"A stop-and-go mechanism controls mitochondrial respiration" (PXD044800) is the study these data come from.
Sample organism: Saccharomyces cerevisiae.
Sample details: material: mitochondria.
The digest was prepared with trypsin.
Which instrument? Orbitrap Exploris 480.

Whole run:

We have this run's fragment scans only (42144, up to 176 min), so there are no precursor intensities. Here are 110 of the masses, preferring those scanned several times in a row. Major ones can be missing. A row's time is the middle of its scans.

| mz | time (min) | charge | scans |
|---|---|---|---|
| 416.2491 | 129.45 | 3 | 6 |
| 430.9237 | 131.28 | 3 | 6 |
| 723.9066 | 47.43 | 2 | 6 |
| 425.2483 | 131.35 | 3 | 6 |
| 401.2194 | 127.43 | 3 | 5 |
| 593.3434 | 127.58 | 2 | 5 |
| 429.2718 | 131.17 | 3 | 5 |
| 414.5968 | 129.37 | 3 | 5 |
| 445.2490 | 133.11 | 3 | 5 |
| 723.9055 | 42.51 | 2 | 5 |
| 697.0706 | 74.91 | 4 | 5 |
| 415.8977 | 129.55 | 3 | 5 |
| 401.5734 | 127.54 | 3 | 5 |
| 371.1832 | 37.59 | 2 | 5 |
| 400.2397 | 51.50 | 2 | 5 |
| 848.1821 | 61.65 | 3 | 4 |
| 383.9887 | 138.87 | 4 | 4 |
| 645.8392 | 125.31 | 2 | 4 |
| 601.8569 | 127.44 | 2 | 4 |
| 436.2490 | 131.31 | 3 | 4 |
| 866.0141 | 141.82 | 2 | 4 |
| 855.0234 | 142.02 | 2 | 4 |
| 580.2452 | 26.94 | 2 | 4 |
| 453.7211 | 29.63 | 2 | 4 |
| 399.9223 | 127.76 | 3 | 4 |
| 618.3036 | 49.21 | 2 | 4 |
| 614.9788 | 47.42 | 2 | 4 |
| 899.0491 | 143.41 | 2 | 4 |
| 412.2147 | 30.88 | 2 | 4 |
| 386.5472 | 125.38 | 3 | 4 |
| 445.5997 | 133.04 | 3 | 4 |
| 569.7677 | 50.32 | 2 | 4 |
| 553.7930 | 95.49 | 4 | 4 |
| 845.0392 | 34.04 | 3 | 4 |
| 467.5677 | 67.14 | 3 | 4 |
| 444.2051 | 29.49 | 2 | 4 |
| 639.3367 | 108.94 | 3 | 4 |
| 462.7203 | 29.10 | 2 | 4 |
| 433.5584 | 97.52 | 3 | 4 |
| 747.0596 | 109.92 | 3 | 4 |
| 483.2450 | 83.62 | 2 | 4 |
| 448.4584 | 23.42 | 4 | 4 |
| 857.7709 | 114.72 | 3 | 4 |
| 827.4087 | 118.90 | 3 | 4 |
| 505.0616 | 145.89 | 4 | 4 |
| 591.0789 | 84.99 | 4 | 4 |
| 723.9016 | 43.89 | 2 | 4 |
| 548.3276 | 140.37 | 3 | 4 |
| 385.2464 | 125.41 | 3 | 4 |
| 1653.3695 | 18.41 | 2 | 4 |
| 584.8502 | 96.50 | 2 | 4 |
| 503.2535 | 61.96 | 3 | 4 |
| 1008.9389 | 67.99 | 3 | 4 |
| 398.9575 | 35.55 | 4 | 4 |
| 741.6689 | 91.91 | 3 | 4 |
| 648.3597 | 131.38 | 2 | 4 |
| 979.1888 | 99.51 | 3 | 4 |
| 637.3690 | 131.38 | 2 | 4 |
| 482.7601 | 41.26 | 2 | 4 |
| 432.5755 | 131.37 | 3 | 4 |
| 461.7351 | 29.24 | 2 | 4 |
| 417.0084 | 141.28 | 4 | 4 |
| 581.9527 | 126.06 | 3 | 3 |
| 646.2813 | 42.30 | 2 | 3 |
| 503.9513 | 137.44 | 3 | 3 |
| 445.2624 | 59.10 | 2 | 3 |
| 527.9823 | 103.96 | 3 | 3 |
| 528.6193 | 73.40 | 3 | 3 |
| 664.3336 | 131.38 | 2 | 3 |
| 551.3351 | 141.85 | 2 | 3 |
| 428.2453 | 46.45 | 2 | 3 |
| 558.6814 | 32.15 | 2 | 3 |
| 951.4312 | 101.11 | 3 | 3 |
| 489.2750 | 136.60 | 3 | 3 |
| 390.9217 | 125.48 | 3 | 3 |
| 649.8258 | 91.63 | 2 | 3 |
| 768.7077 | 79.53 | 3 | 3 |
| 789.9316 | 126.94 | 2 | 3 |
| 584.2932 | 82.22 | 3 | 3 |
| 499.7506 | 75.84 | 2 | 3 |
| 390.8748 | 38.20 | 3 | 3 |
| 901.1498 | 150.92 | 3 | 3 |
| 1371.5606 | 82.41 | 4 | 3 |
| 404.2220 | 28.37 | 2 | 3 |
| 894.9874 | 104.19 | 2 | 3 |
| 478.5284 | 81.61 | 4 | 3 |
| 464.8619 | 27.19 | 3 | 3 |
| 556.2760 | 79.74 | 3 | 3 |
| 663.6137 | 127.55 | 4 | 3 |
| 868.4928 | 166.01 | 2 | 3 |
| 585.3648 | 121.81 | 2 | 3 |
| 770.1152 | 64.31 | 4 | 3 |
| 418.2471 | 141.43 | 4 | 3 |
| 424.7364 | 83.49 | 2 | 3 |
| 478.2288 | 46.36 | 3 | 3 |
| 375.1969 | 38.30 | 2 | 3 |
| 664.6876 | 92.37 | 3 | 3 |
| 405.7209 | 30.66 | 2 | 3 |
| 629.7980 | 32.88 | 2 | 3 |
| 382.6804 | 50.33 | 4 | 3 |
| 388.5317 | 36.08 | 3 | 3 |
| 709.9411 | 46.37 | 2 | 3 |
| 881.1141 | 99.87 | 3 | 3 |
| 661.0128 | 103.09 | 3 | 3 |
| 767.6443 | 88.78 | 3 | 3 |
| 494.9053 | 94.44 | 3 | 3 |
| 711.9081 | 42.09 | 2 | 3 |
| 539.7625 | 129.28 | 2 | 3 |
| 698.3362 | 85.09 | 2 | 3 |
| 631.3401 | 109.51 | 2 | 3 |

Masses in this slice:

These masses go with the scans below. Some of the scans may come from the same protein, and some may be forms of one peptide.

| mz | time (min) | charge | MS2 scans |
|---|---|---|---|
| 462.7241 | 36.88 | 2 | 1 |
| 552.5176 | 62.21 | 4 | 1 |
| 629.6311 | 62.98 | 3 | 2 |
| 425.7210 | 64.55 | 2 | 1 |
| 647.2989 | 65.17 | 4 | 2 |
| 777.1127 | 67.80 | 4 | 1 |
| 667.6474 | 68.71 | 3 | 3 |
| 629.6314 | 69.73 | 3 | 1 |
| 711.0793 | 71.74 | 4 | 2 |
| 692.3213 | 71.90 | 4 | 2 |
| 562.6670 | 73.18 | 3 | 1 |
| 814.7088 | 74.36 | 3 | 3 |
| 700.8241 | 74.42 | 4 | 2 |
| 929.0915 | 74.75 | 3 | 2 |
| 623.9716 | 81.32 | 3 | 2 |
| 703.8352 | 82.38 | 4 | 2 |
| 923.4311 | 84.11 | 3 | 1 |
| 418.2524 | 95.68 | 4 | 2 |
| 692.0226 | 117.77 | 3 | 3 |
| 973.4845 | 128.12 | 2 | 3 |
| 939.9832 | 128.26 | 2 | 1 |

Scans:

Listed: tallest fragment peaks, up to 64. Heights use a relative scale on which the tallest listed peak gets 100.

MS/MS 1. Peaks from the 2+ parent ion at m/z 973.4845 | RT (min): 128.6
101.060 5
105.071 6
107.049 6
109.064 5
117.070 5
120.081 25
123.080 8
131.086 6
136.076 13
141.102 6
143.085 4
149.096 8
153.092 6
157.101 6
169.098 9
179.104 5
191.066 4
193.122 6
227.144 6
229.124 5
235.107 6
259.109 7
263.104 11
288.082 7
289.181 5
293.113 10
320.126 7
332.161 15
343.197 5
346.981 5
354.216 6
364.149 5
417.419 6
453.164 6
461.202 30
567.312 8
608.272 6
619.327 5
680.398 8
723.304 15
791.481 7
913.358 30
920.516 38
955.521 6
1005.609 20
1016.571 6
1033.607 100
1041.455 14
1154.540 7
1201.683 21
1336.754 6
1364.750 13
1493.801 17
Assignment: KGPAPLNLEIPAYEFDGD
ID confidence: 0.90
Source protein: Cytochrome b-c1 complex subunit Rieske, mitochondrial (RIP1, P08067)
Fragment annotation: y(2) (191.066) | y(4) (453.164) | y(8) (913.358) | b(4) (354.216) | b(8) (791.481) | b(9) (920.516) | b(10) (1033.607) | b(12) (1201.683) | b(13) (1364.750) | b(14) (1493.801) | y(3)-18 (288.082) | b(2)-17 (169.098) | b(10)-17 (1016.571) | a(10) (1005.609) | a(13) (1336.754) | int. AY (235.107) | int. FD (263.104) | int. YE (293.113) | int. FDG (320.126) | int. PAY (332.161) | int. AYE (364.149) | int. PAYE (461.202) | int. PLNLE (567.312) | int. PAYEF (608.272) | int. PLNLEI (680.398) | int. PAYEFD (723.304) | imm(F) (120.081) | imm(Y) (136.076)

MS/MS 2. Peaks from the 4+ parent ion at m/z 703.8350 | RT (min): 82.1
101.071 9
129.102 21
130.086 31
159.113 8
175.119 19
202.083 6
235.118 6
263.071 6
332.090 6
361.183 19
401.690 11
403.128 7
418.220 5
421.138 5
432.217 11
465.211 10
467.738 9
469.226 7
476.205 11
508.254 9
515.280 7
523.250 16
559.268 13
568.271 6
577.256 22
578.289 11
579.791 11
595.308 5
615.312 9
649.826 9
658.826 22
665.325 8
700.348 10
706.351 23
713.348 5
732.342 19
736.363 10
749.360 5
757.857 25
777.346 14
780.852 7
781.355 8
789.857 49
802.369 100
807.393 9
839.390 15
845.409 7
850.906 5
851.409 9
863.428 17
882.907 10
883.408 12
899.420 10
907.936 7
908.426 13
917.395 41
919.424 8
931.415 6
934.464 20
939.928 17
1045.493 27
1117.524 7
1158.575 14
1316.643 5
Assignment: unknown

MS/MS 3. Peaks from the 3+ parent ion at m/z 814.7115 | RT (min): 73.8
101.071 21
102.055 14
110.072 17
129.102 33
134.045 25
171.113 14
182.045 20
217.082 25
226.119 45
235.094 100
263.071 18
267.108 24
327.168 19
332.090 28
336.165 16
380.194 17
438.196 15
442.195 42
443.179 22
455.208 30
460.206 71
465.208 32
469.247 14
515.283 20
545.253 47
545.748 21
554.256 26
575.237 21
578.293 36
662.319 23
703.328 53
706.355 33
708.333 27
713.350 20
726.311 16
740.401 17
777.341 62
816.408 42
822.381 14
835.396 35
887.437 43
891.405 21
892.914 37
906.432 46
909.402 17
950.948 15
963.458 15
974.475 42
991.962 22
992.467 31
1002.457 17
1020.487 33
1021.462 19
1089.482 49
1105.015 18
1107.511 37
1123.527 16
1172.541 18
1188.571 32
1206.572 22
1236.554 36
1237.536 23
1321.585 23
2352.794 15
Assignment: TPHEIQEANSVDM[+15.9949]SALKDPQTD
ID confidence: 0.99
Source protein: Cytochrome b-c1 complex subunit Rieske, mitochondrial (RIP1, P08067)
Fragment annotation: y(1) (134.045) | y(2) (235.094) | y(4) (460.206) | y(5) (575.237) | y(6) (703.328) | y(7) (816.408) | y(8) (887.437) | y(9) (974.475) | y(11) (1236.554) | b(3) (336.165) | b(4) (465.208) | b(5) (578.293) | b(6) (706.355) | b(7) (835.396) | b(8) (906.432) | b(9) (1020.487) | b(10) (1107.511) | b(10)^2 (554.256) | b(11) (1206.572) | b(12) (1321.585) | b(18)^2 (991.962) | y(2)-18 (217.082) | y(4)-18 (442.195) | y(4)-17 (443.179) | y(11)-64 (1172.541) | b(9)-18 (1002.457) | b(10)-18 (1089.482) | b(10)-18^2 (545.253) | b(10)-17^2 (545.748) | b(11)-18 (1188.571) | b(13)-17^2 (726.311) | a(2) (171.113) | int. PQ (226.119) | int. DM[+15.9949] (263.071) | int. HE (267.108) | int. PQT (327.168) | int. HEI (380.194) | imm(Q) (101.071) | imm(E) (102.055) | imm(H) (110.072) | b(18)^2 iso1 (992.467)

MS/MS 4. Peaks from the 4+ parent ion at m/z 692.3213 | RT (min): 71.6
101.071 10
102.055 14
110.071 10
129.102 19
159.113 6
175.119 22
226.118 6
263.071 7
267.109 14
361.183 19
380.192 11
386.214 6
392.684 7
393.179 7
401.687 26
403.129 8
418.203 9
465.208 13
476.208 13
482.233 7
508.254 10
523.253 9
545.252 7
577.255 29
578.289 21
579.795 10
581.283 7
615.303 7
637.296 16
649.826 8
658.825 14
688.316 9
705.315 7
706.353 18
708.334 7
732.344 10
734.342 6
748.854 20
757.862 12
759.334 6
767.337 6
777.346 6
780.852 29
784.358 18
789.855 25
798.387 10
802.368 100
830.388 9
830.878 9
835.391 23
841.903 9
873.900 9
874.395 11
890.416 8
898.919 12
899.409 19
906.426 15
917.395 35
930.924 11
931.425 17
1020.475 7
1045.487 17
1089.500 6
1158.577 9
Assignment: TPHEIQEANSVD[-18.0106]M[+15.9949]SALKDPQTDADR
ID confidence: 0.50
Not ruled out: TPHEIQEANS[-18.0106]VDM[+15.9949]SALKDPQTDADR, 0.40
Source protein: Cytochrome b-c1 complex subunit Rieske, mitochondrial (RIP1, P08067)
Fragment annotation under the best match: y(1) (175.119) | y(3) (361.183) | y(4) (476.208) | y(5) (577.255) | y(6) (705.315) | y(7) (802.368) | y(7)^2 (401.687) | y(8) (917.395) | y(9) (1045.487) | y(9)^2 (523.253) | y(10) (1158.577) | y(10)^2 (579.795) | y(11)^2 (615.303) | y(12)^2 (658.825) | y(13)^2 (732.344) | y(14)^2 (780.852) | y(15)^2 (830.388) | y(16)^2 (873.900) | y(17)^2 (930.924) | b(4) (465.208) | b(5) (578.289) | b(6) (706.353) | b(7) (835.391) | b(7)^2 (418.203) | b(8) (906.426) | b(9) (1020.475) | y(7)-18 (784.358) | y(7)-18^2 (392.684) | y(7)-17^2 (393.179) | y(12)-18^2 (649.826) | y(14)-64^2 (748.854) | y(15)-64^2 (798.387) | y(16)-64^2 (841.903) | y(17)-64^2 (898.919) | b(10)-18 (1089.500) | b(10)-18^2 (545.252) | int. PQ (226.118) | int. HE (267.109) | int. HEI (380.192) | int. D[-18.0106]M[+15.9949]SA (403.129) | int. HEIQ (508.254) | int. PHEIQE (734.342) | imm(Q) (101.071) | imm(E) (102.055) | imm(H) (110.071) | y(16)^2 iso1 (874.395) | y(17)^2 iso1 (931.425)

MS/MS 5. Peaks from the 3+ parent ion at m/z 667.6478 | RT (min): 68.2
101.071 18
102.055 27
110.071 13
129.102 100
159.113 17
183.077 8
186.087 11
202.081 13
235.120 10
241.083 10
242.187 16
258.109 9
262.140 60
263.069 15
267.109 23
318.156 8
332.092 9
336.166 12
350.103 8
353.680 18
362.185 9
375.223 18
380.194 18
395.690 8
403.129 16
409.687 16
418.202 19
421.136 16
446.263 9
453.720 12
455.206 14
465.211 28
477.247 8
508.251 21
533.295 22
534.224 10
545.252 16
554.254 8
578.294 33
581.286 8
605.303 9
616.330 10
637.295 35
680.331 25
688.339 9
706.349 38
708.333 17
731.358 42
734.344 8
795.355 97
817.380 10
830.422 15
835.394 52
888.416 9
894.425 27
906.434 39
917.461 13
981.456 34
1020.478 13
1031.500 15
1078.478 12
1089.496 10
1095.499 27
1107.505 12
Compared with scan 3, the neutral mass is about 441.19 Da lighter. Recurring here: scan 3's b(4), b(5), b(6), b(7), b(8), b(9), b(10) and b(10)^2. Moved by the same mass: that scan's y(6) to 262.140 (y(2) here), y(7) to 375.223 (y(3) here), y(9) to 533.295 (y(5) here), y(11) to 795.355 (y(7) here).
Assignment: TPHEIQEANSVDM[+15.9949]SALKD
ID confidence: 0.99
Source protein: Cytochrome b-c1 complex subunit Rieske, mitochondrial (RIP1, P08067)
Fragment annotation: y(2) (262.140) | y(3) (375.223) | y(4) (446.263) | y(5) (533.295) | y(6) (680.331) | y(7) (795.355) | y(8) (894.425) | y(9) (981.456) | y(10) (1095.499) | b(3) (336.166) | b(4) (465.211) | b(5) (578.294) | b(6) (706.349) | b(6)^2 (353.680) | b(7) (835.394) | b(7)^2 (418.202) | b(8) (906.434) | b(8)^2 (453.720) | b(9) (1020.478) | b(10) (1107.505) | b(10)^2 (554.254) | y(6)-64 (616.330) | y(7)-64 (731.358) | y(8)-64 (830.422) | y(9)-64 (917.461) | y(10)-64 (1031.500) | y(10)-17 (1078.478) | b(3)-18 (318.156) | b(6)-18 (688.339) | b(7)-18 (817.380) | b(7)-17^2 (409.687) | b(8)-18 (888.416) | b(10)-18 (1089.496) | b(10)-18^2 (545.252) | int. AN (186.087) | int. NS (202.081) | int. PH (235.120) | int. LK (242.187) | int. QE (258.109) | int. DM[+15.9949] (263.069) | int. HE (267.109) | int. DM[+15.9949]S-18 (332.092) | int. DM[+15.9949]S (350.103) | int. HEI-18 (362.185) | int. HEI (380.194) | int. DM[+15.9949]SA (421.136) | int. PHEI (477.247) | int. HEIQ (508.251) | int. PHEIQ (605.303) | int. PHEIQE (734.344) | imm(Q) (101.071) | imm(E) (102.055) | imm(H) (110.071)

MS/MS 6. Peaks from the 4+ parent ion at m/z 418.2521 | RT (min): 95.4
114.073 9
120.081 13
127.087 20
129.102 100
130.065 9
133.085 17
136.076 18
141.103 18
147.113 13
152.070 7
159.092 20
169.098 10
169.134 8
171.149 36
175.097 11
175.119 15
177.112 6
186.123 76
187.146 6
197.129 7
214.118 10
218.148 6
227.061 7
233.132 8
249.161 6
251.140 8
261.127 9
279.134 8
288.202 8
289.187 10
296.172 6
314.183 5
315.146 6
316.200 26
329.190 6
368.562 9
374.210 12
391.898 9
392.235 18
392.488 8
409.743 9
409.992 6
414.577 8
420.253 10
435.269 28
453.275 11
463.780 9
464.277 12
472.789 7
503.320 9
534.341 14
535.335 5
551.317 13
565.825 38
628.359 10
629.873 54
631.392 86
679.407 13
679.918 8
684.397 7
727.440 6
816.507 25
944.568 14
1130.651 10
Assignment: NVVVKWQGKPVFIR
ID confidence: 0.99
Source protein: Cytochrome b-c1 complex subunit Rieske, mitochondrial (RIP1, P08067)
Fragment annotation: y(1) (175.119) | y(2) (288.202) | y(3) (435.269) | y(4) (534.341) | y(5) (631.392) | y(5)^2 (316.200) | y(7) (816.507) | y(8) (944.568) | y(8)^2 (472.789) | y(9) (1130.651) | y(9)^2 (565.825) | y(10)^2 (629.873) | y(10)^3 (420.253) | y(11)^2 (679.407) | y(11)^3 (453.275) | b(2) (214.118) | y(8)-17^2 (464.277) | a(2) (186.123) | int. PV-28 (169.134) | int. PV (197.129) | int. QGK (314.183) | int. WQ (315.146) | imm(F) (120.081) | imm(W) (159.092)

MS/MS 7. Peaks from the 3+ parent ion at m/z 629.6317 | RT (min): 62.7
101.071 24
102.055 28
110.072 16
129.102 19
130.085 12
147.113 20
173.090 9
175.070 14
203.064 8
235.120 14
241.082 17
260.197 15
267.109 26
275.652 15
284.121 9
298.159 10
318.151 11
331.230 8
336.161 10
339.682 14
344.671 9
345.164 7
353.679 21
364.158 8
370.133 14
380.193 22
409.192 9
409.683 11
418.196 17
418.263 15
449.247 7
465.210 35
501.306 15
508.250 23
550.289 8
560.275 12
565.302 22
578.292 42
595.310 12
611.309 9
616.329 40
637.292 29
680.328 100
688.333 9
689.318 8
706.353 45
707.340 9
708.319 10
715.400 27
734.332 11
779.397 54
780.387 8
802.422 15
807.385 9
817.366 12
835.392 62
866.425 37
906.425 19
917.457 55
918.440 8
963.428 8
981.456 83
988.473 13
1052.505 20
Relative to scan 5, the neutral mass is about 114.05 Da lighter. The peaks in common include that scan's b(3), b(4), b(5), b(6), b(6)^2, b(7), b(7)^2 and b(8). Shifted by that mass: scan 5's y(10) to 981.456 (y(9) here).
Assignment: TPHEIQEAN[+0.9840]SVDM[+15.9949]SALK
ID confidence: 0.99
Source protein: Cytochrome b-c1 complex subunit Rieske, mitochondrial (RIP1, P08067)
Fragment annotation: y(1) (147.113) | y(2) (260.197) | y(3) (331.230) | y(4) (418.263) | y(5) (565.302) | y(6) (680.328) | y(7) (779.397) | y(8) (866.425) | y(9) (981.456) | y(10) (1052.505) | b(3) (336.161) | b(4) (465.210) | b(5) (578.292) | b(6) (706.353) | b(6)^2 (353.679) | b(7) (835.392) | b(7)^2 (418.196) | b(8) (906.425) | y(1)-18 (129.102) | y(1)-17 (130.085) | y(5)-64 (501.306) | y(6)-64 (616.329) | y(7)-64 (715.400) | y(9)-64 (917.457) | b(3)-18 (318.151) | b(5)-18 (560.275) | b(6)-18 (688.333) | b(6)-17 (689.318) | b(6)-18^2 (344.671) | b(6)-17^2 (345.164) | b(7)-18^2 (409.192) | b(7)-17^2 (409.683) | int. N[+0.9840]S-28 (175.070) | int. N[+0.9840]S (203.064) | int. PH (235.120) | int. HE (267.109) | int. PHE (364.158) | int. HEI (380.193) | int. HEIQ (508.250) | imm(Q) (101.071) | imm(E) (102.055) | imm(H) (110.072)

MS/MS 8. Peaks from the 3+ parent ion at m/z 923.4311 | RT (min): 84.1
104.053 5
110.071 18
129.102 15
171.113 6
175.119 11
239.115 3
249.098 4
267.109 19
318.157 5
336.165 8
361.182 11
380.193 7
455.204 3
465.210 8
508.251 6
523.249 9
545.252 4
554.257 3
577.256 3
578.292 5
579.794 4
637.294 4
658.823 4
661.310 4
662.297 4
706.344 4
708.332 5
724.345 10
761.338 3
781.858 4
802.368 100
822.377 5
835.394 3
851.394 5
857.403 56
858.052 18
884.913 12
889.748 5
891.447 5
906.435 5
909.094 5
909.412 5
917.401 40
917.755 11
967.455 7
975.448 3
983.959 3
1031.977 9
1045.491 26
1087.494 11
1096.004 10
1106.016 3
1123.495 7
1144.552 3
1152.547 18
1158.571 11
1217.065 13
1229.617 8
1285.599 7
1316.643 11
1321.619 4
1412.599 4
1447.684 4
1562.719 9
Against scan 3, the neutral mass is about 326.16 Da heavier. Shared peaks include that scan's b(3), b(4), b(5), b(6), b(7), b(8) and b(10)^2. Shifted by that mass: scan 3's y(11) to 1562.719 (y(14) here).
Assignment: TPHEIQEANSVDMSALKDPQTDADR
ID confidence: 0.99
Source protein: Cytochrome b-c1 complex subunit Rieske, mitochondrial (RIP1, P08067)
Fragment annotation: y(1) (175.119) | y(3) (361.182) | y(5) (577.256) | y(7) (802.368) | y(8) (917.401) | y(9) (1045.491) | y(9)^2 (523.249) | y(10) (1158.571) | y(10)^2 (579.794) | y(11) (1229.617) | y(12) (1316.643) | y(12)^2 (658.823) | y(13) (1447.684) | y(13)^2 (724.345) | y(14) (1562.719) | y(14)^2 (781.858) | y(18)^2 (967.455) | y(19)^2 (1031.977) | y(20)^2 (1096.004) | y(21)^2 (1152.547) | y(22)^2 (1217.065) | y(23)^2 (1285.599) | y(23)^3 (857.403) | y(24)^3 (889.748) | b(3) (336.165) | b(4) (465.210) | b(5) (578.292) | b(6) (706.344) | b(7) (835.394) | b(8) (906.435) | b(10)^2 (554.257) | b(12) (1321.619) | b(12)^2 (661.310) | b(18)^2 (983.959) | y(15)-18^2 (822.377) | b(3)-18 (318.157) | b(10)-18^2 (545.252) | b(14)-18^2 (761.338) | b(18)-17^2 (975.448) | b(20)-18^2 (1087.494) | a(2) (171.113) | p-17^3 (917.755) | int. HE-28 (239.115) | int. HE-18 (249.098) | int. HE (267.109) | int. HEI (380.193) | int. HEIQ (508.251) | imm(M) (104.053) | imm(H) (110.071)

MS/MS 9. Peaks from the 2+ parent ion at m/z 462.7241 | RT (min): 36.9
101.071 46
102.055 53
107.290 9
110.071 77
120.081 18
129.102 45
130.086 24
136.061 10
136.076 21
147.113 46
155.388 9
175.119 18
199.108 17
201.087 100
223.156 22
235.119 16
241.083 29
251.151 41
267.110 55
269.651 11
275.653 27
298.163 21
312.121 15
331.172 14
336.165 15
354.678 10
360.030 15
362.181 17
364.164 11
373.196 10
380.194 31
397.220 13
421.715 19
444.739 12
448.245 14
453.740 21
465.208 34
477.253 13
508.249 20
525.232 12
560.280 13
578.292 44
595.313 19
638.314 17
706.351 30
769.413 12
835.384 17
Against scan 8, the neutral mass is about 1843.84 Da lighter. Shared peaks include that scan's b(3), b(4), b(5) and b(6).
Assignment: TPHEIQEA
ID confidence: 0.98
Source protein: Cytochrome b-c1 complex subunit Rieske, mitochondrial (RIP1, P08067)
Fragment annotation: b(2) (199.108) | b(3) (336.165) | b(4) (465.208) | b(5) (578.292) | b(6) (706.351) | y(2)-18 (201.087) | b(5)-18 (560.280) | int. HEI-18 (362.181) | int. PHE (364.164) | int. HEI (380.194) | int. HEIQ (508.249) | imm(Q) (101.071) | imm(E) (102.055) | imm(H) (110.071)

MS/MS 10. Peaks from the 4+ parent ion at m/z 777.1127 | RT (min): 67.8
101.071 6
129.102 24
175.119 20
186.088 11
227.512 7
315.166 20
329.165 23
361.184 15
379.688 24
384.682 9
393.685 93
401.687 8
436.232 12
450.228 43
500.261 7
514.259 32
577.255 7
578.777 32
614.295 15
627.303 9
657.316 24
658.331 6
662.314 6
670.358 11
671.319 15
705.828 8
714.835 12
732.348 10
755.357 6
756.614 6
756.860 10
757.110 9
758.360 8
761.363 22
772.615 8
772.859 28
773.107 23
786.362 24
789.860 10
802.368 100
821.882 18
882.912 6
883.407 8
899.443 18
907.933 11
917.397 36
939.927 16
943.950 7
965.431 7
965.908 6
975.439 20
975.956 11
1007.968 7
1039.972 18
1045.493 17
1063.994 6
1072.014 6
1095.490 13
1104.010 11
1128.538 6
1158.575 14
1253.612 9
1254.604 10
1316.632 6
Against scan 8, this peptide measures about 337.15 Da heavier. Recurring here: that scan's y(1), y(3), y(5), y(7), y(8), y(9), y(10) and y(12).
Assignment: [+27.9949]-HRTPHEIQEANSVDM[+15.9949]SALKDPQTDADR
ID confidence: 0.65
Not ruled out: HRT[+27.9949]PHEIQEANSVDM[+15.9949]SALKDPQTDADR, 0.10
Source protein: Cytochrome b-c1 complex subunit Rieske, mitochondrial (RIP1, P08067), if the peptide is right
Fragment annotation under the best match: y(1) (175.119) | y(3) (361.184) | y(5) (577.255) | y(7) (802.368) | y(7)^2 (401.687) | y(8) (917.397) | y(9) (1045.493) | y(10) (1158.575) | y(12) (1316.632) | y(13)^2 (732.348) | y(14)^2 (789.860) | y(16)^2 (882.912) | y(17)^2 (939.927) | y(18)^2 (975.439) | y(19)^2 (1039.972) | y(20)^2 (1104.010) | b(5) (657.316) | b(5)^2 (329.165) | b(6) (786.362) | b(6)^2 (393.685) | b(7) (899.443) | b(7)^2 (450.228) | b(8)^2 (514.259) | b(9)^2 (578.777) | b(10)^2 (614.295) | b(11)^2 (671.319) | b(12)^2 (714.835) | b(14)^2 (821.882) | y(17)-64^2 (907.933) | y(19)-64^2 (1007.968) | y(20)-17^2 (1095.490) | b(6)-18^2 (384.682) | b(11)-18^2 (662.314) | b(12)-18^2 (705.828) | b(13)-18^2 (755.357) | b(17)-18^2 (965.431) | b(17)-17^2 (965.908) | p-18^4 (772.615) | p-17^4 (772.859) | int. AN (186.088) | imm(Q) (101.071) | p-17^4 iso1 (773.107) | y(16)^2 iso1 (883.407)

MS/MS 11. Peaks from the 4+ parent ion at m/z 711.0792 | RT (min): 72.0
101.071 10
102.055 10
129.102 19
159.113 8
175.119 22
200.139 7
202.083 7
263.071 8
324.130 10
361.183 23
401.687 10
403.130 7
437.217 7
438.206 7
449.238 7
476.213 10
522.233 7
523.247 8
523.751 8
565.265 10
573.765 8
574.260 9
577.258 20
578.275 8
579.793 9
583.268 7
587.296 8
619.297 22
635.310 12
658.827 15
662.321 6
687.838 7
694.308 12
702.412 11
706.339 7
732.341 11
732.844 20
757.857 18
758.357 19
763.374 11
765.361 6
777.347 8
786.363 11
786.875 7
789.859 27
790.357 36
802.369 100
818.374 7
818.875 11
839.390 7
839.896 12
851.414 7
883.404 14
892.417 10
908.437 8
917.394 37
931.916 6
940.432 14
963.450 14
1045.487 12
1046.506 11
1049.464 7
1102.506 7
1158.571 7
Compared with scan 8, this peptide measures about 73.02 Da heavier. The peaks in common include that scan's y(5), y(7), y(8), y(9), y(9)^2, y(10), y(10)^2 and y(12)^2.
Assignment: TPH[+57.0215]EIQEANSVDM[+15.9949]SALKDPQTDADR
ID confidence: 0.50
Not ruled out: [+57.0215]-TPHEIQEANSVDM[+15.9949]SALKDPQTDADR, 0.10; TPHE[+57.0215]IQEANSVDM[+15.9949]SALKDPQTDADR, 0.10
Source protein: Cytochrome b-c1 complex subunit Rieske, mitochondrial (RIP1, P08067), if the peptide is right
Fragment annotation under the best match: y(1) (175.119) | y(3) (361.183) | y(4) (476.213) | y(5) (577.258) | y(7) (802.369) | y(7)^2 (401.687) | y(8) (917.394) | y(9) (1045.487) | y(9)^2 (523.247) | y(10) (1158.571) | y(10)^2 (579.793) | y(12)^2 (658.827) | y(13)^2 (732.341) | y(14)^2 (789.859) | y(15)^2 (839.390) | b(4) (522.233) | b(5) (635.310) | b(6) (763.374) | b(7) (892.417) | b(8) (963.450) | y(14)-64^2 (757.857) | b(7)-17^2 (438.206) | b(10)-18^2 (573.765) | b(10)-17^2 (574.260) | int. NS (202.083) | int. DM[+15.9949] (263.071) | int. H[+57.0215]E (324.130) | int. H[+57.0215]EI (437.217) | int. PH[+57.0215]EIQ (662.321) | imm(Q) (101.071) | imm(E) (102.055) | y(9)^2 iso1 (523.751) | y(14)-64^2 iso1 (758.357) | y(14)^2 iso1 (790.357) | y(15)^2 iso1 (839.896)

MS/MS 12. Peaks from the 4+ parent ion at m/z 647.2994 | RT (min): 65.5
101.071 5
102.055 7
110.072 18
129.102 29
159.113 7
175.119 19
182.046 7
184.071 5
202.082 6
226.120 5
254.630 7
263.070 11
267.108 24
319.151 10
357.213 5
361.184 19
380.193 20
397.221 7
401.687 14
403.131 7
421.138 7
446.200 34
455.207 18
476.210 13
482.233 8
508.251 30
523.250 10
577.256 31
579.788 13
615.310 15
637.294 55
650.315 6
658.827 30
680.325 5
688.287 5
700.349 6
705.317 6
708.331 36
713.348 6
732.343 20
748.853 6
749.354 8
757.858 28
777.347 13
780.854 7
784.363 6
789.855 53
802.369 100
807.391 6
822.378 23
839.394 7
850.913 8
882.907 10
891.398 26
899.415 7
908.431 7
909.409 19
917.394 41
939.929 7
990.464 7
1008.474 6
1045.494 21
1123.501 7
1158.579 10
Against scan 8, this peptide measures about 182.10 Da lighter. The peaks in common include that scan's y(5), y(7), y(8), y(9), y(9)^2, y(10), y(10)^2 and y(12)^2.
Assignment: HEIQEANSVDM[+15.9949]SALKDPQTDADR
ID confidence: 0.99
Source protein: Cytochrome b-c1 complex subunit Rieske, mitochondrial (RIP1, P08067)
Fragment annotation: y(1) (175.119) | y(3) (361.184) | y(4) (476.210) | y(5) (577.256) | y(6) (705.317) | y(7) (802.369) | y(7)^2 (401.687) | y(8) (917.394) | y(9) (1045.494) | y(9)^2 (523.250) | y(10) (1158.579) | y(10)^2 (579.788) | y(11)^2 (615.310) | y(12)^2 (658.827) | y(13)^2 (732.343) | y(14)^2 (789.855) | y(15)^2 (839.394) | y(16)^2 (882.907) | y(17)^2 (939.929) | b(2) (267.108) | b(3) (380.193) | b(4) (508.251) | b(4)^2 (254.630) | b(5) (637.294) | b(5)^2 (319.151) | b(6) (708.331) | b(7) (822.378) | b(8) (909.409) | b(8)^2 (455.207) | b(9) (1008.474) | b(10) (1123.501) | y(6)-17 (688.287) | y(7)-18 (784.363) | y(12)-17^2 (650.315) | y(13)-64^2 (700.349) | y(14)-64^2 (757.858) | y(14)-18^2 (780.854) | y(15)-64^2 (807.391) | y(16)-64^2 (850.913) | b(8)-18 (891.398) | b(8)-18^2 (446.200) | b(9)-18 (990.464) | int. NS-18 (184.071) | int. NS (202.082) | int. PQ (226.120) | int. DM[+15.9949] (263.070) | int. LKD (357.213) | int. DM[+15.9949]SA (421.138) | imm(Q) (101.071) | imm(E) (102.055) | imm(H) (110.072)

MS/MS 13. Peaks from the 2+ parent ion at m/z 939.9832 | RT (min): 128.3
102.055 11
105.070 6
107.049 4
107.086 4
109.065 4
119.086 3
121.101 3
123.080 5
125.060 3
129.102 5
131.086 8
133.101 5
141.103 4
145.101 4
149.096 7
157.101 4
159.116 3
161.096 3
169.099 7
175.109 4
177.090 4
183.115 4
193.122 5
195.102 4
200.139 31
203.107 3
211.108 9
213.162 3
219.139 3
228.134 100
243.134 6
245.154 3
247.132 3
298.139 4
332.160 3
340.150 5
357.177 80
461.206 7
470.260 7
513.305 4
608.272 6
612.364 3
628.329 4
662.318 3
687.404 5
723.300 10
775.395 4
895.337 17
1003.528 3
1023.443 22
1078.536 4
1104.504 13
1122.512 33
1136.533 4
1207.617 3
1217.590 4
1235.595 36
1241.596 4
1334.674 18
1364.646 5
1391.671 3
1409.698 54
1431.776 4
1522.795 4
Assignment: NLEIPAYEFDGDKVIVG
ID confidence: 0.75
Source protein: Cytochrome b-c1 complex subunit Rieske, mitochondrial (RIP1, P08067), if the peptide is right
Fragment annotation: y(2) (175.109) | y(7) (687.404) | y(10) (1078.536) | y(11) (1241.596) | y(13) (1409.698) | y(14) (1522.795) | b(2) (228.134) | b(3) (357.177) | b(4) (470.260) | y(6)-18 (612.364) | y(13)-18 (1391.671) | b(2)-17 (211.108) | b(3)-17 (340.150) | a(2) (200.139) | int. PA-28 (141.103) | int. PA (169.099) | int. VI (213.162) | int. LE (243.134) | int. PAY (332.160) | int. PAYE (461.206) | int. PAYEF (608.272) | int. PAYEFD (723.300) | imm(E) (102.055)

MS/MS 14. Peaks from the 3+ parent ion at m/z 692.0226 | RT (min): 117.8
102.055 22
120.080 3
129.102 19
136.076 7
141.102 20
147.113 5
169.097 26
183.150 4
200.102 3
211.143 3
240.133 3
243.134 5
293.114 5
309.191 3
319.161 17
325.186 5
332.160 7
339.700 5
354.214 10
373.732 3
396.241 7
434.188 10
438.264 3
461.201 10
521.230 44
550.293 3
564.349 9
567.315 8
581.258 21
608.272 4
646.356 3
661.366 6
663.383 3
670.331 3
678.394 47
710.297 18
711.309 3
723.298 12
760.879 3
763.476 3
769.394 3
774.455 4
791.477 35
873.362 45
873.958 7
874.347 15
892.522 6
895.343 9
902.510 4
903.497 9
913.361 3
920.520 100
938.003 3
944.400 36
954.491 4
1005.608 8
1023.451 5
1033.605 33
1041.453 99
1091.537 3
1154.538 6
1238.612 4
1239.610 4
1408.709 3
Against scan 1, this peptide measures about 128.09 Da heavier. The peaks in common include that scan's b(4), b(8), b(9) and b(10). Moved by the same mass: that scan's y(2) to 319.161 (y(3) here), y(4) to 581.258 (y(5) here), y(8) to 1041.453 (y(9) here).
Assignment: KGPAPLNLEIPAYEFDGDK
ID confidence: 0.99
Source protein: Cytochrome b-c1 complex subunit Rieske, mitochondrial (RIP1, P08067)
Fragment annotation: y(1) (147.113) | y(3) (319.161) | y(4) (434.188) | y(5) (581.258) | y(6) (710.297) | y(7) (873.362) | y(8) (944.400) | y(9) (1041.453) | y(9)^2 (521.230) | y(10) (1154.538) | b(4) (354.214) | b(6) (564.349) | b(7) (678.394) | b(7)^2 (339.700) | b(8) (791.477) | b(8)^2 (396.241) | b(9) (920.520) | b(10) (1033.605) | y(1)-18 (129.102) | y(9)-18 (1023.451) | b(2)-17 (169.097) | b(7)-17 (661.366) | b(8)-17 (774.455) | b(9)-18 (902.510) | b(9)-17 (903.497) | a(9) (892.522) | a(10) (1005.608) | int. PL-28 (183.150) | int. PL (211.143) | int. LE (243.134) | int. YE (293.114) | int. PLN (325.186) | int. PAY (332.160) | int. PAYE (461.201) | int. PLNLE (567.315) | int. PAYEF (608.272) | int. PAYEFD (723.298) | imm(E) (102.055) | imm(F) (120.080) | imm(Y) (136.076)

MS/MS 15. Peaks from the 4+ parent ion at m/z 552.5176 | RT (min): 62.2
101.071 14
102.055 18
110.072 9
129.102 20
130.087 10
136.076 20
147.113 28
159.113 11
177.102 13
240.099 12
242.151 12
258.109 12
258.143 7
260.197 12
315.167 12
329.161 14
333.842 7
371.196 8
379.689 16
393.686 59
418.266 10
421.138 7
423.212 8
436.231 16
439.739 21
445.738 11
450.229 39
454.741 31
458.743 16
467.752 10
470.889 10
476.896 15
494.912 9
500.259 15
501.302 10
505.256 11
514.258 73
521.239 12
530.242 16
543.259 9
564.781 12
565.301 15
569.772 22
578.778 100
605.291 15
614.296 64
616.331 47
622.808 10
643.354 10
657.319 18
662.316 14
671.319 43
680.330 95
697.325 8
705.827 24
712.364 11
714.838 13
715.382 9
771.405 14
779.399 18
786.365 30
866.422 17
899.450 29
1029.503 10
Compared with scan 7, the neutral mass is about 320.17 Da heavier. The peaks in common include that scan's y(1), y(2), y(4), y(5), y(6), y(7) and y(8).
Assignment: [+27.9949]-HRTPHEIQEANSVDM[+15.9949]SALK
ID confidence: 0.70
Not ruled out: HRT[+27.9949]PHEIQEANSVDM[+15.9949]SALK, 0.10
Source protein: Cytochrome b-c1 complex subunit Rieske, mitochondrial (RIP1, P08067), if the peptide is right
Fragment annotation under the best match: y(1) (147.113) | y(2) (260.197) | y(4) (418.266) | y(5) (565.301) | y(6) (680.330) | y(7) (779.399) | y(8) (866.422) | b(3) (423.212) | b(5) (657.319) | b(5)^2 (329.161) | b(6) (786.365) | b(6)^2 (393.686) | b(7) (899.450) | b(7)^2 (450.229) | b(8)^2 (514.258) | b(9)^2 (578.778) | b(10)^2 (614.296) | b(11)^2 (671.319) | b(12)^2 (714.838) | b(12)^3 (476.896) | y(1)-18 (129.102) | y(1)-17 (130.087) | y(5)-64 (501.302) | y(6)-64 (616.331) | y(6)-18 (662.316) | b(8)-18^2 (505.256) | b(9)-18^2 (569.772) | b(10)-18^2 (605.291) | b(12)-18^2 (705.827) | int. QE-18 (240.099) | int. IQ (242.151) | int. QE (258.109) | int. EIQ (371.196) | int. DM[+15.9949]SA (421.138) | imm(Q) (101.071) | imm(E) (102.055) | imm(H) (110.072)

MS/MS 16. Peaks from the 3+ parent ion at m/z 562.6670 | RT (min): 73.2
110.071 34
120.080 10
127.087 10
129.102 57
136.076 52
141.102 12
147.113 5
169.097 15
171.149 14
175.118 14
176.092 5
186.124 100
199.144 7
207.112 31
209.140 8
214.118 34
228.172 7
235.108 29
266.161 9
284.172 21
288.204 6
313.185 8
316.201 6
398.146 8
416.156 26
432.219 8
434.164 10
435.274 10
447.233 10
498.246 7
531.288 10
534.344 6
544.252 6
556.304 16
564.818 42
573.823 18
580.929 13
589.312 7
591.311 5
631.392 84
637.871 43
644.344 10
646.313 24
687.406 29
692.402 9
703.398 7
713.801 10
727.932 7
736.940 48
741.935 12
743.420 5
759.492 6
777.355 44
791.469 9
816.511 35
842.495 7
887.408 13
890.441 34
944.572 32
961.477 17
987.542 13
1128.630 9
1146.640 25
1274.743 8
Compared with scan 6, this peptide measures about 16.00 Da heavier. Shared peaks include scan 6's y(1), y(2), y(3), y(4), y(5), y(5)^2, y(7) and y(8). Moved by the same mass, divided by the ion's charge: that scan's y(9) to 1146.640, y(9)^2 to 573.823, y(10)^2 to 637.871, y(11)^2 to 687.406.
Assignment: NVVVKW[+15.9949]QGKPVFIR
ID confidence: 0.90
Source protein: Cytochrome b-c1 complex subunit Rieske, mitochondrial (RIP1, P08067)
Fragment annotation: y(1) (175.118) | y(2) (288.204) | y(3) (435.274) | y(4) (534.344) | y(5) (631.392) | y(5)^2 (316.201) | y(6) (759.492) | y(7) (816.511) | y(8) (944.572) | y(9) (1146.640) | y(9)^2 (573.823) | y(10) (1274.743) | y(10)^2 (637.871) | y(11)^2 (687.406) | y(12)^2 (736.940) | b(2) (214.118) | b(3) (313.185) | a(2) (186.124) | int. VV-28 (171.149) | int. VV (199.144) | int. VK (228.172) | imm(F) (120.080)

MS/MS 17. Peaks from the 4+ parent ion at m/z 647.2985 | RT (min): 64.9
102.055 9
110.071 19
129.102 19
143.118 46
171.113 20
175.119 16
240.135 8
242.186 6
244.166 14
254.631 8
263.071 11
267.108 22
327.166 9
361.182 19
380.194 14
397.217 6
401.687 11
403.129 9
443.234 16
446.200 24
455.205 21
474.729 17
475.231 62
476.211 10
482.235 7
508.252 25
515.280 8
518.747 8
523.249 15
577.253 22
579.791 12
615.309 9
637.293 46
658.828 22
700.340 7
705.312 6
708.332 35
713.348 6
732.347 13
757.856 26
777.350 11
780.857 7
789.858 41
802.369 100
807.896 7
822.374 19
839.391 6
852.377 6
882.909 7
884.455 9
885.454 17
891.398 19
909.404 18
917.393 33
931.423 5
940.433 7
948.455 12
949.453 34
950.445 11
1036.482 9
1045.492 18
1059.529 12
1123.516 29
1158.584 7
The same precursor as scan 12. The peaks in common include scan 12's y(10), y(10)^2, y(11)^2, y(12)^2, y(13)^2, y(14)^2, y(15)^2 and y(16)^2.
Assignment: HEIQEANSVDM[+15.9949]SALKDPQTDADR
ID confidence: 0.99
Source protein: Cytochrome b-c1 complex subunit Rieske, mitochondrial (RIP1, P08067)
Fragment annotation: y(1) (175.119) | y(3) (361.182) | y(4) (476.211) | y(5) (577.253) | y(6) (705.312) | y(7) (802.369) | y(7)^2 (401.687) | y(8) (917.393) | y(9) (1045.492) | y(9)^2 (523.249) | y(10) (1158.584) | y(10)^2 (579.791) | y(11)^2 (615.309) | y(12)^2 (658.828) | y(13)^2 (732.347) | y(14)^2 (789.858) | y(15)^2 (839.391) | y(16)^2 (882.909) | b(2) (267.108) | b(3) (380.194) | b(4) (508.252) | b(4)^2 (254.631) | b(5) (637.293) | b(6) (708.332) | b(7) (822.374) | b(8) (909.404) | b(8)^2 (455.205) | b(10) (1123.516) | y(13)-64^2 (700.340) | y(14)-64^2 (757.856) | y(14)-18^2 (780.857) | y(17)-17^2 (931.423) | b(8)-18 (891.398) | b(8)-18^2 (446.200) | int. LK (242.186) | int. DM[+15.9949] (263.071) | int. PQT (327.166) | imm(E) (102.055) | imm(H) (110.071)

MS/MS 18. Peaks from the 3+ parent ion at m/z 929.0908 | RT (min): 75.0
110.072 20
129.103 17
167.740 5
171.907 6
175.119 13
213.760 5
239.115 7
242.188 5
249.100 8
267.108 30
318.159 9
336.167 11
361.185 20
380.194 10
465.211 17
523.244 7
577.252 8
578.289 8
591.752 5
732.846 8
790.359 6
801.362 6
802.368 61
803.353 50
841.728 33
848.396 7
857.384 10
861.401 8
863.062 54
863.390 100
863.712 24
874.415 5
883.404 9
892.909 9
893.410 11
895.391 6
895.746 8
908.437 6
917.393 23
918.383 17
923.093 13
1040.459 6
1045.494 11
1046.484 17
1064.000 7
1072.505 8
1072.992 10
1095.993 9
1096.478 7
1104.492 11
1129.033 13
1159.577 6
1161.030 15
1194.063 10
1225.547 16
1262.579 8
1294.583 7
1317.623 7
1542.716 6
Relative to scan 7, the neutral mass is about 898.38 Da heavier. The peaks in common include that scan's b(3), b(4) and b(5).
Assignment: TPHEIQEANSVDM[+15.9949]SALKDPQ[+0.9840]TDADR
ID confidence: 0.90
Source protein: Cytochrome b-c1 complex subunit Rieske, mitochondrial (RIP1, P08067)
Fragment annotation: y(1) (175.119) | y(3) (361.185) | y(5) (577.252) | y(7) (803.353) | y(8) (918.383) | y(9) (1046.484) | y(10) (1159.577) | y(12) (1317.623) | y(13)^2 (732.846) | y(14)^2 (790.359) | y(16)^2 (883.404) | y(19)^2 (1040.459) | y(20)^2 (1104.492) | y(21)^2 (1161.030) | y(22)^2 (1225.547) | y(23)^3 (863.062) | b(3) (336.167) | b(4) (465.211) | b(5) (578.289) | y(21)-64^2 (1129.033) | b(3)-18 (318.159) | b(16)-18^2 (861.401) | b(20)-18^2 (1095.993) | b(20)-17^2 (1096.478) | p-18^3 (923.093) | int. HEI (380.194) | imm(H) (110.072) | y(23)^3 iso1 (863.390)

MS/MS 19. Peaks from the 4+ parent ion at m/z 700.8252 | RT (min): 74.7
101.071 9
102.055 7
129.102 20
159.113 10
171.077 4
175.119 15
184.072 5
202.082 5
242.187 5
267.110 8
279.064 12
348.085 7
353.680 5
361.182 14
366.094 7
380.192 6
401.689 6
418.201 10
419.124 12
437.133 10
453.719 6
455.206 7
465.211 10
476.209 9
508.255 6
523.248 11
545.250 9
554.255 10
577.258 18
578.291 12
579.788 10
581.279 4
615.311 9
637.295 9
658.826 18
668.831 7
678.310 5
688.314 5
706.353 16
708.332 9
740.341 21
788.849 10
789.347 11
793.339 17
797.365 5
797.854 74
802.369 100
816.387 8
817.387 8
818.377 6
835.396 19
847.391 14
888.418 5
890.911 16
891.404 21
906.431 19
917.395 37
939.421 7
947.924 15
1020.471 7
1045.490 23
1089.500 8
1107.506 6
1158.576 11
Compared with scan 8, this peptide measures about 32.00 Da heavier. The peaks in common include that scan's y(5), y(7), y(8), y(9), y(9)^2, y(10), y(10)^2 and y(12)^2. Moved by the same mass, divided by the ion's charge: scan 8's y(13)^2 to 740.341, y(14)^2 to 797.854.
Assignment: TPHEIQEANSVDM[+31.9898]SALKDPQTDADR
ID confidence: 0.90
Source protein: Cytochrome b-c1 complex subunit Rieske, mitochondrial (RIP1, P08067)
Fragment annotation: y(1) (175.119) | y(3) (361.182) | y(4) (476.209) | y(5) (577.258) | y(7) (802.369) | y(7)^2 (401.689) | y(8) (917.395) | y(9) (1045.490) | y(9)^2 (523.248) | y(10) (1158.576) | y(10)^2 (579.788) | y(11)^2 (615.311) | y(12)^2 (658.826) | y(13)^2 (740.341) | y(14)^2 (797.854) | y(15)^2 (847.391) | y(16)^2 (890.911) | y(17)^2 (947.924) | b(4) (465.211) | b(5) (578.291) | b(6) (706.353) | b(6)^2 (353.680) | b(7) (835.396) | b(7)^2 (418.201) | b(8) (906.431) | b(8)^2 (453.719) | b(9) (1020.471) | b(10) (1107.506) | b(10)^2 (554.255) | y(14)-18^2 (788.849) | y(14)-17^2 (789.347) | y(17)-17^2 (939.421) | b(7)-18 (817.387) | b(8)-18 (888.418) | b(10)-18 (1089.500) | b(10)-18^2 (545.250) | int. NS-18 (184.072) | int. NS (202.082) | int. LK (242.187) | int. HE (267.110) | int. DM[+31.9898] (279.064) | int. DM[+31.9898]S-18 (348.085) | int. DM[+31.9898]S (366.094) | int. HEI (380.192) | int. DM[+31.9898]SA (437.133) | imm(Q) (101.071) | imm(E) (102.055) | y(16)^2 iso1 (891.404)

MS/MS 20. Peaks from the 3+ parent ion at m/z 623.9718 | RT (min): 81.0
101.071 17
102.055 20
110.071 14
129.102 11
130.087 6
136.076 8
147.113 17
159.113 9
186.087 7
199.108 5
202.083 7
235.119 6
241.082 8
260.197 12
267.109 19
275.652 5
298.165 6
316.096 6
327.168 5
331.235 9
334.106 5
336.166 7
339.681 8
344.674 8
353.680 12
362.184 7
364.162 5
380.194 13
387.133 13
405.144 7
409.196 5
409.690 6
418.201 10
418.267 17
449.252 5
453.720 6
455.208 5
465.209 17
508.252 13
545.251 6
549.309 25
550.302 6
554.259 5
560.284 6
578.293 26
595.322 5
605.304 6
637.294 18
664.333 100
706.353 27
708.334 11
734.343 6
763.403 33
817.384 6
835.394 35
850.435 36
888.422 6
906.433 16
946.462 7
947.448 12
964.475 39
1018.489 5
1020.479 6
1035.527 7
Against scan 8, the neutral mass is about 898.38 Da lighter. The peaks in common include scan 8's b(3), b(4), b(5), b(6), b(7), b(8) and b(10)^2. Moved by the same mass: that scan's y(9) to 147.113 (y(1) here), y(10) to 260.197 (y(2) here), y(11) to 331.235 (y(3) here), y(12) to 418.267 (y(4) here), y(13) to 549.309 (y(5) here).
Assignment: TPHEIQEANSVDMSALK
ID confidence: 0.99
Source protein: Cytochrome b-c1 complex subunit Rieske, mitochondrial (RIP1, P08067)
Fragment annotation: y(1) (147.113) | y(2) (260.197) | y(3) (331.235) | y(4) (418.267) | y(5) (549.309) | y(6) (664.333) | y(7) (763.403) | y(8) (850.435) | y(9) (964.475) | b(2) (199.108) | b(3) (336.166) | b(4) (465.209) | b(5) (578.293) | b(6) (706.353) | b(6)^2 (353.680) | b(7) (835.394) | b(7)^2 (418.201) | b(8) (906.433) | b(8)^2 (453.720) | b(9) (1020.479) | b(10)^2 (554.259) | y(1)-18 (129.102) | y(1)-17 (130.087) | y(9)-18 (946.462) | y(9)-17 (947.448) | y(10)-17 (1018.489) | b(5)-18 (560.284) | b(6)-18^2 (344.674) | b(7)-18 (817.384) | b(7)-18^2 (409.196) | b(7)-17^2 (409.690) | b(8)-18 (888.422) | b(10)-18^2 (545.251) | a(5) (550.302) | int. AN (186.087) | int. NS (202.083) | int. PH (235.119) | int. HE (267.109) | int. DMS-18 (316.096) | int. DMS (334.106) | int. HEI-18 (362.184) | int. PHE (364.162) | int. HEI (380.194) | int. DMSA (405.144) | int. HEIQ (508.252) | int. PHEIQ (605.304) | int. PHEIQE (734.343) | imm(Q) (101.071) | imm(E) (102.055) | imm(H) (110.071)

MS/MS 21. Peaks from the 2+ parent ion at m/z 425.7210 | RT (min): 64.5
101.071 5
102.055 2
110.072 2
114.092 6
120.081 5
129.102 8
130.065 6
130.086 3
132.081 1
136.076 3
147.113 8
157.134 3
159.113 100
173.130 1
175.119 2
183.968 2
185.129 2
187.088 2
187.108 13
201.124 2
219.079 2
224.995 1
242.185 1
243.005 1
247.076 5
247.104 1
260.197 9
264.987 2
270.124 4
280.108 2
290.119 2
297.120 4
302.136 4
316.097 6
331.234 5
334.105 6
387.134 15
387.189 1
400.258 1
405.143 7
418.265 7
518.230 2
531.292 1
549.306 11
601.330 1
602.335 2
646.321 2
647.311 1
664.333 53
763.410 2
Relative to scan 20, this peptide measures about 1019.47 Da lighter. The peaks in common include that scan's y(1), y(2), y(3), y(4), y(5) and y(6).
Assignment: SVDMSALK
ID confidence: 0.99
Source protein: Cytochrome b-c1 complex subunit Rieske, mitochondrial (RIP1, P08067)
Fragment annotation: y(1) (147.113) | y(2) (260.197) | y(3) (331.234) | y(4) (418.265) | y(5) (549.306) | y(6) (664.333) | b(2) (187.108) | b(3) (302.136) | y(1)-18 (129.102) | y(1)-17 (130.086) | y(2)-18 (242.185) | y(4)-18 (400.258) | y(4)-17^2 (201.124) | y(5)-18 (531.292) | y(6)-18 (646.321) | y(6)-17 (647.311) | a(2) (159.113) | int. AL-28 (157.134) | int. AL (185.129) | int. MS (219.079) | int. DM (247.076) | int. MSA (290.119) | int. DMS-18 (316.097) | int. DMS (334.105) | int. DMSA (405.143)

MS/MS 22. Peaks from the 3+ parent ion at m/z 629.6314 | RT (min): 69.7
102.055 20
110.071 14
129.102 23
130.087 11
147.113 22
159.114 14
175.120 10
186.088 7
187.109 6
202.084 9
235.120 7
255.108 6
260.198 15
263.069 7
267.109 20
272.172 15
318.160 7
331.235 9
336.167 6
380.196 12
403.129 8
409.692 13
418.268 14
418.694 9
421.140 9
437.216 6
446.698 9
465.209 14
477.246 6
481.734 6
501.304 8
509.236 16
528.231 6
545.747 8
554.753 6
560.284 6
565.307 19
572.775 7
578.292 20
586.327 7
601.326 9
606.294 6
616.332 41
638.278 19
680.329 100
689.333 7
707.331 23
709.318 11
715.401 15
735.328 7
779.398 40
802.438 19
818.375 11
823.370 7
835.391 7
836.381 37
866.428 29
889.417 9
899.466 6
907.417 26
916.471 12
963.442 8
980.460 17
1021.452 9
Same precursor as scan 7, but 7 min later. A modification may sit on another residue here, which would move the fragments between the two sites. Shared peaks include that scan's y(1), y(2), y(3), y(4), y(5), y(6), y(7) and y(8).
Assignment: TPHEIQ[+0.9840]EANSVDM[+15.9949]SALK
ID confidence: 0.99
Source protein: Cytochrome b-c1 complex subunit Rieske, mitochondrial (RIP1, P08067)
Fragment annotation: y(1) (147.113) | y(2) (260.198) | y(3) (331.235) | y(4) (418.268) | y(5) (565.307) | y(6) (680.329) | y(7) (779.398) | y(8) (866.428) | y(9) (980.460) | b(3) (336.167) | b(4) (465.209) | b(5) (578.292) | b(6) (707.331) | b(7) (836.381) | b(7)^2 (418.694) | b(8) (907.417) | b(9) (1021.452) | b(10)^2 (554.753) | y(1)-18 (129.102) | y(1)-17 (130.087) | y(5)-64 (501.304) | y(6)-64 (616.332) | y(7)-64 (715.401) | y(9)-64 (916.471) | y(9)-17 (963.442) | y(9)-18^2 (481.734) | b(3)-18 (318.160) | b(5)-18 (560.284) | b(6)-18 (689.333) | b(7)-18 (818.375) | b(7)-18^2 (409.692) | b(8)-18 (889.417) | b(10)-18^2 (545.747) | a(4) (437.216) | int. SV-28 (159.114) | int. AN (186.088) | int. SV (187.109) | int. NS (202.084) | int. PH (235.120) | int. DM[+15.9949] (263.069) | int. HE (267.109) | int. HEI (380.196) | int. DM[+15.9949]SA (421.140) | int. PHEI (477.246) | int. HEIQ[+0.9840] (509.236) | int. PHEIQ[+0.9840] (606.294) | int. PHEIQ[+0.9840]E (735.328) | imm(E) (102.055) | imm(H) (110.071)

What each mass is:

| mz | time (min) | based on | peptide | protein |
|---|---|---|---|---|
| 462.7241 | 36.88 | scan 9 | TPHEIQEA | RIP1 |
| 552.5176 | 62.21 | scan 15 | [+27.9949]-HRTPHEIQEANSVDM[+15.9949]SALK (uncertain) | RIP1, if the peptide is right |
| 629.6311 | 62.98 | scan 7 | TPHEIQEAN[+0.9840]SVDM[+15.9949]SALK | RIP1 |
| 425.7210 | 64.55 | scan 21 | SVDMSALK | RIP1 |
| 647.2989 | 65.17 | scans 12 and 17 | HEIQEANSVDM[+15.9949]SALKDPQTDADR | RIP1 |
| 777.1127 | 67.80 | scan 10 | [+27.9949]-HRTPHEIQEANSVDM[+15.9949]SALKDPQTDADR (uncertain) | RIP1, if the peptide is right |
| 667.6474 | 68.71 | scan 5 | TPHEIQEANSVDM[+15.9949]SALKD | RIP1 |
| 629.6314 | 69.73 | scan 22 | TPHEIQ[+0.9840]EANSVDM[+15.9949]SALK | RIP1 |
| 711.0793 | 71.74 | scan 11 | TPH[+57.0215]EIQEANSVDM[+15.9949]SALKDPQTDADR (uncertain) | RIP1, if the peptide is right |
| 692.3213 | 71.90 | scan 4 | TPHEIQEANSVD[-18.0106]M[+15.9949]SALKDPQTDADR (site uncertain) | RIP1 |
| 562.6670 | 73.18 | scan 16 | NVVVKW[+15.9949]QGKPVFIR | RIP1 |
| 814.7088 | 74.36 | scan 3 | TPHEIQEANSVDM[+15.9949]SALKDPQTD | RIP1 |
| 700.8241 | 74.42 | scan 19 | TPHEIQEANSVDM[+31.9898]SALKDPQTDADR | RIP1 |
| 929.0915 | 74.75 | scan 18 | TPHEIQEANSVDM[+15.9949]SALKDPQ[+0.9840]TDADR | RIP1 |
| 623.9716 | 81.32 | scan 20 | TPHEIQEANSVDMSALK | RIP1 |
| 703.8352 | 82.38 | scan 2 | unassigned | - |
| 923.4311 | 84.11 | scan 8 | TPHEIQEANSVDMSALKDPQTDADR | RIP1 |
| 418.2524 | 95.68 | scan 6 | NVVVKWQGKPVFIR | RIP1 |
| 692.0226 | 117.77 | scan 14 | KGPAPLNLEIPAYEFDGDK | RIP1 |
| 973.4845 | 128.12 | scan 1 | KGPAPLNLEIPAYEFDGD | RIP1 |
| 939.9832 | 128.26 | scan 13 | NLEIPAYEFDGDKVIVG (uncertain) | RIP1, if the peptide is right |

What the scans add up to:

- Scans 1, 3, 4, 5, 6, 7, 8, 9, 12, 14, 16, 17, 18, 19, 20, 21 and 22: 10 peptides of Cytochrome b-c1 complex subunit Rieske, mitochondrial (RIP1, P08067). These scans cover residues 106-119, 122-146 and 193-211 of its 215 residues. Scans 10, 11, 13 and 15 may belong here too.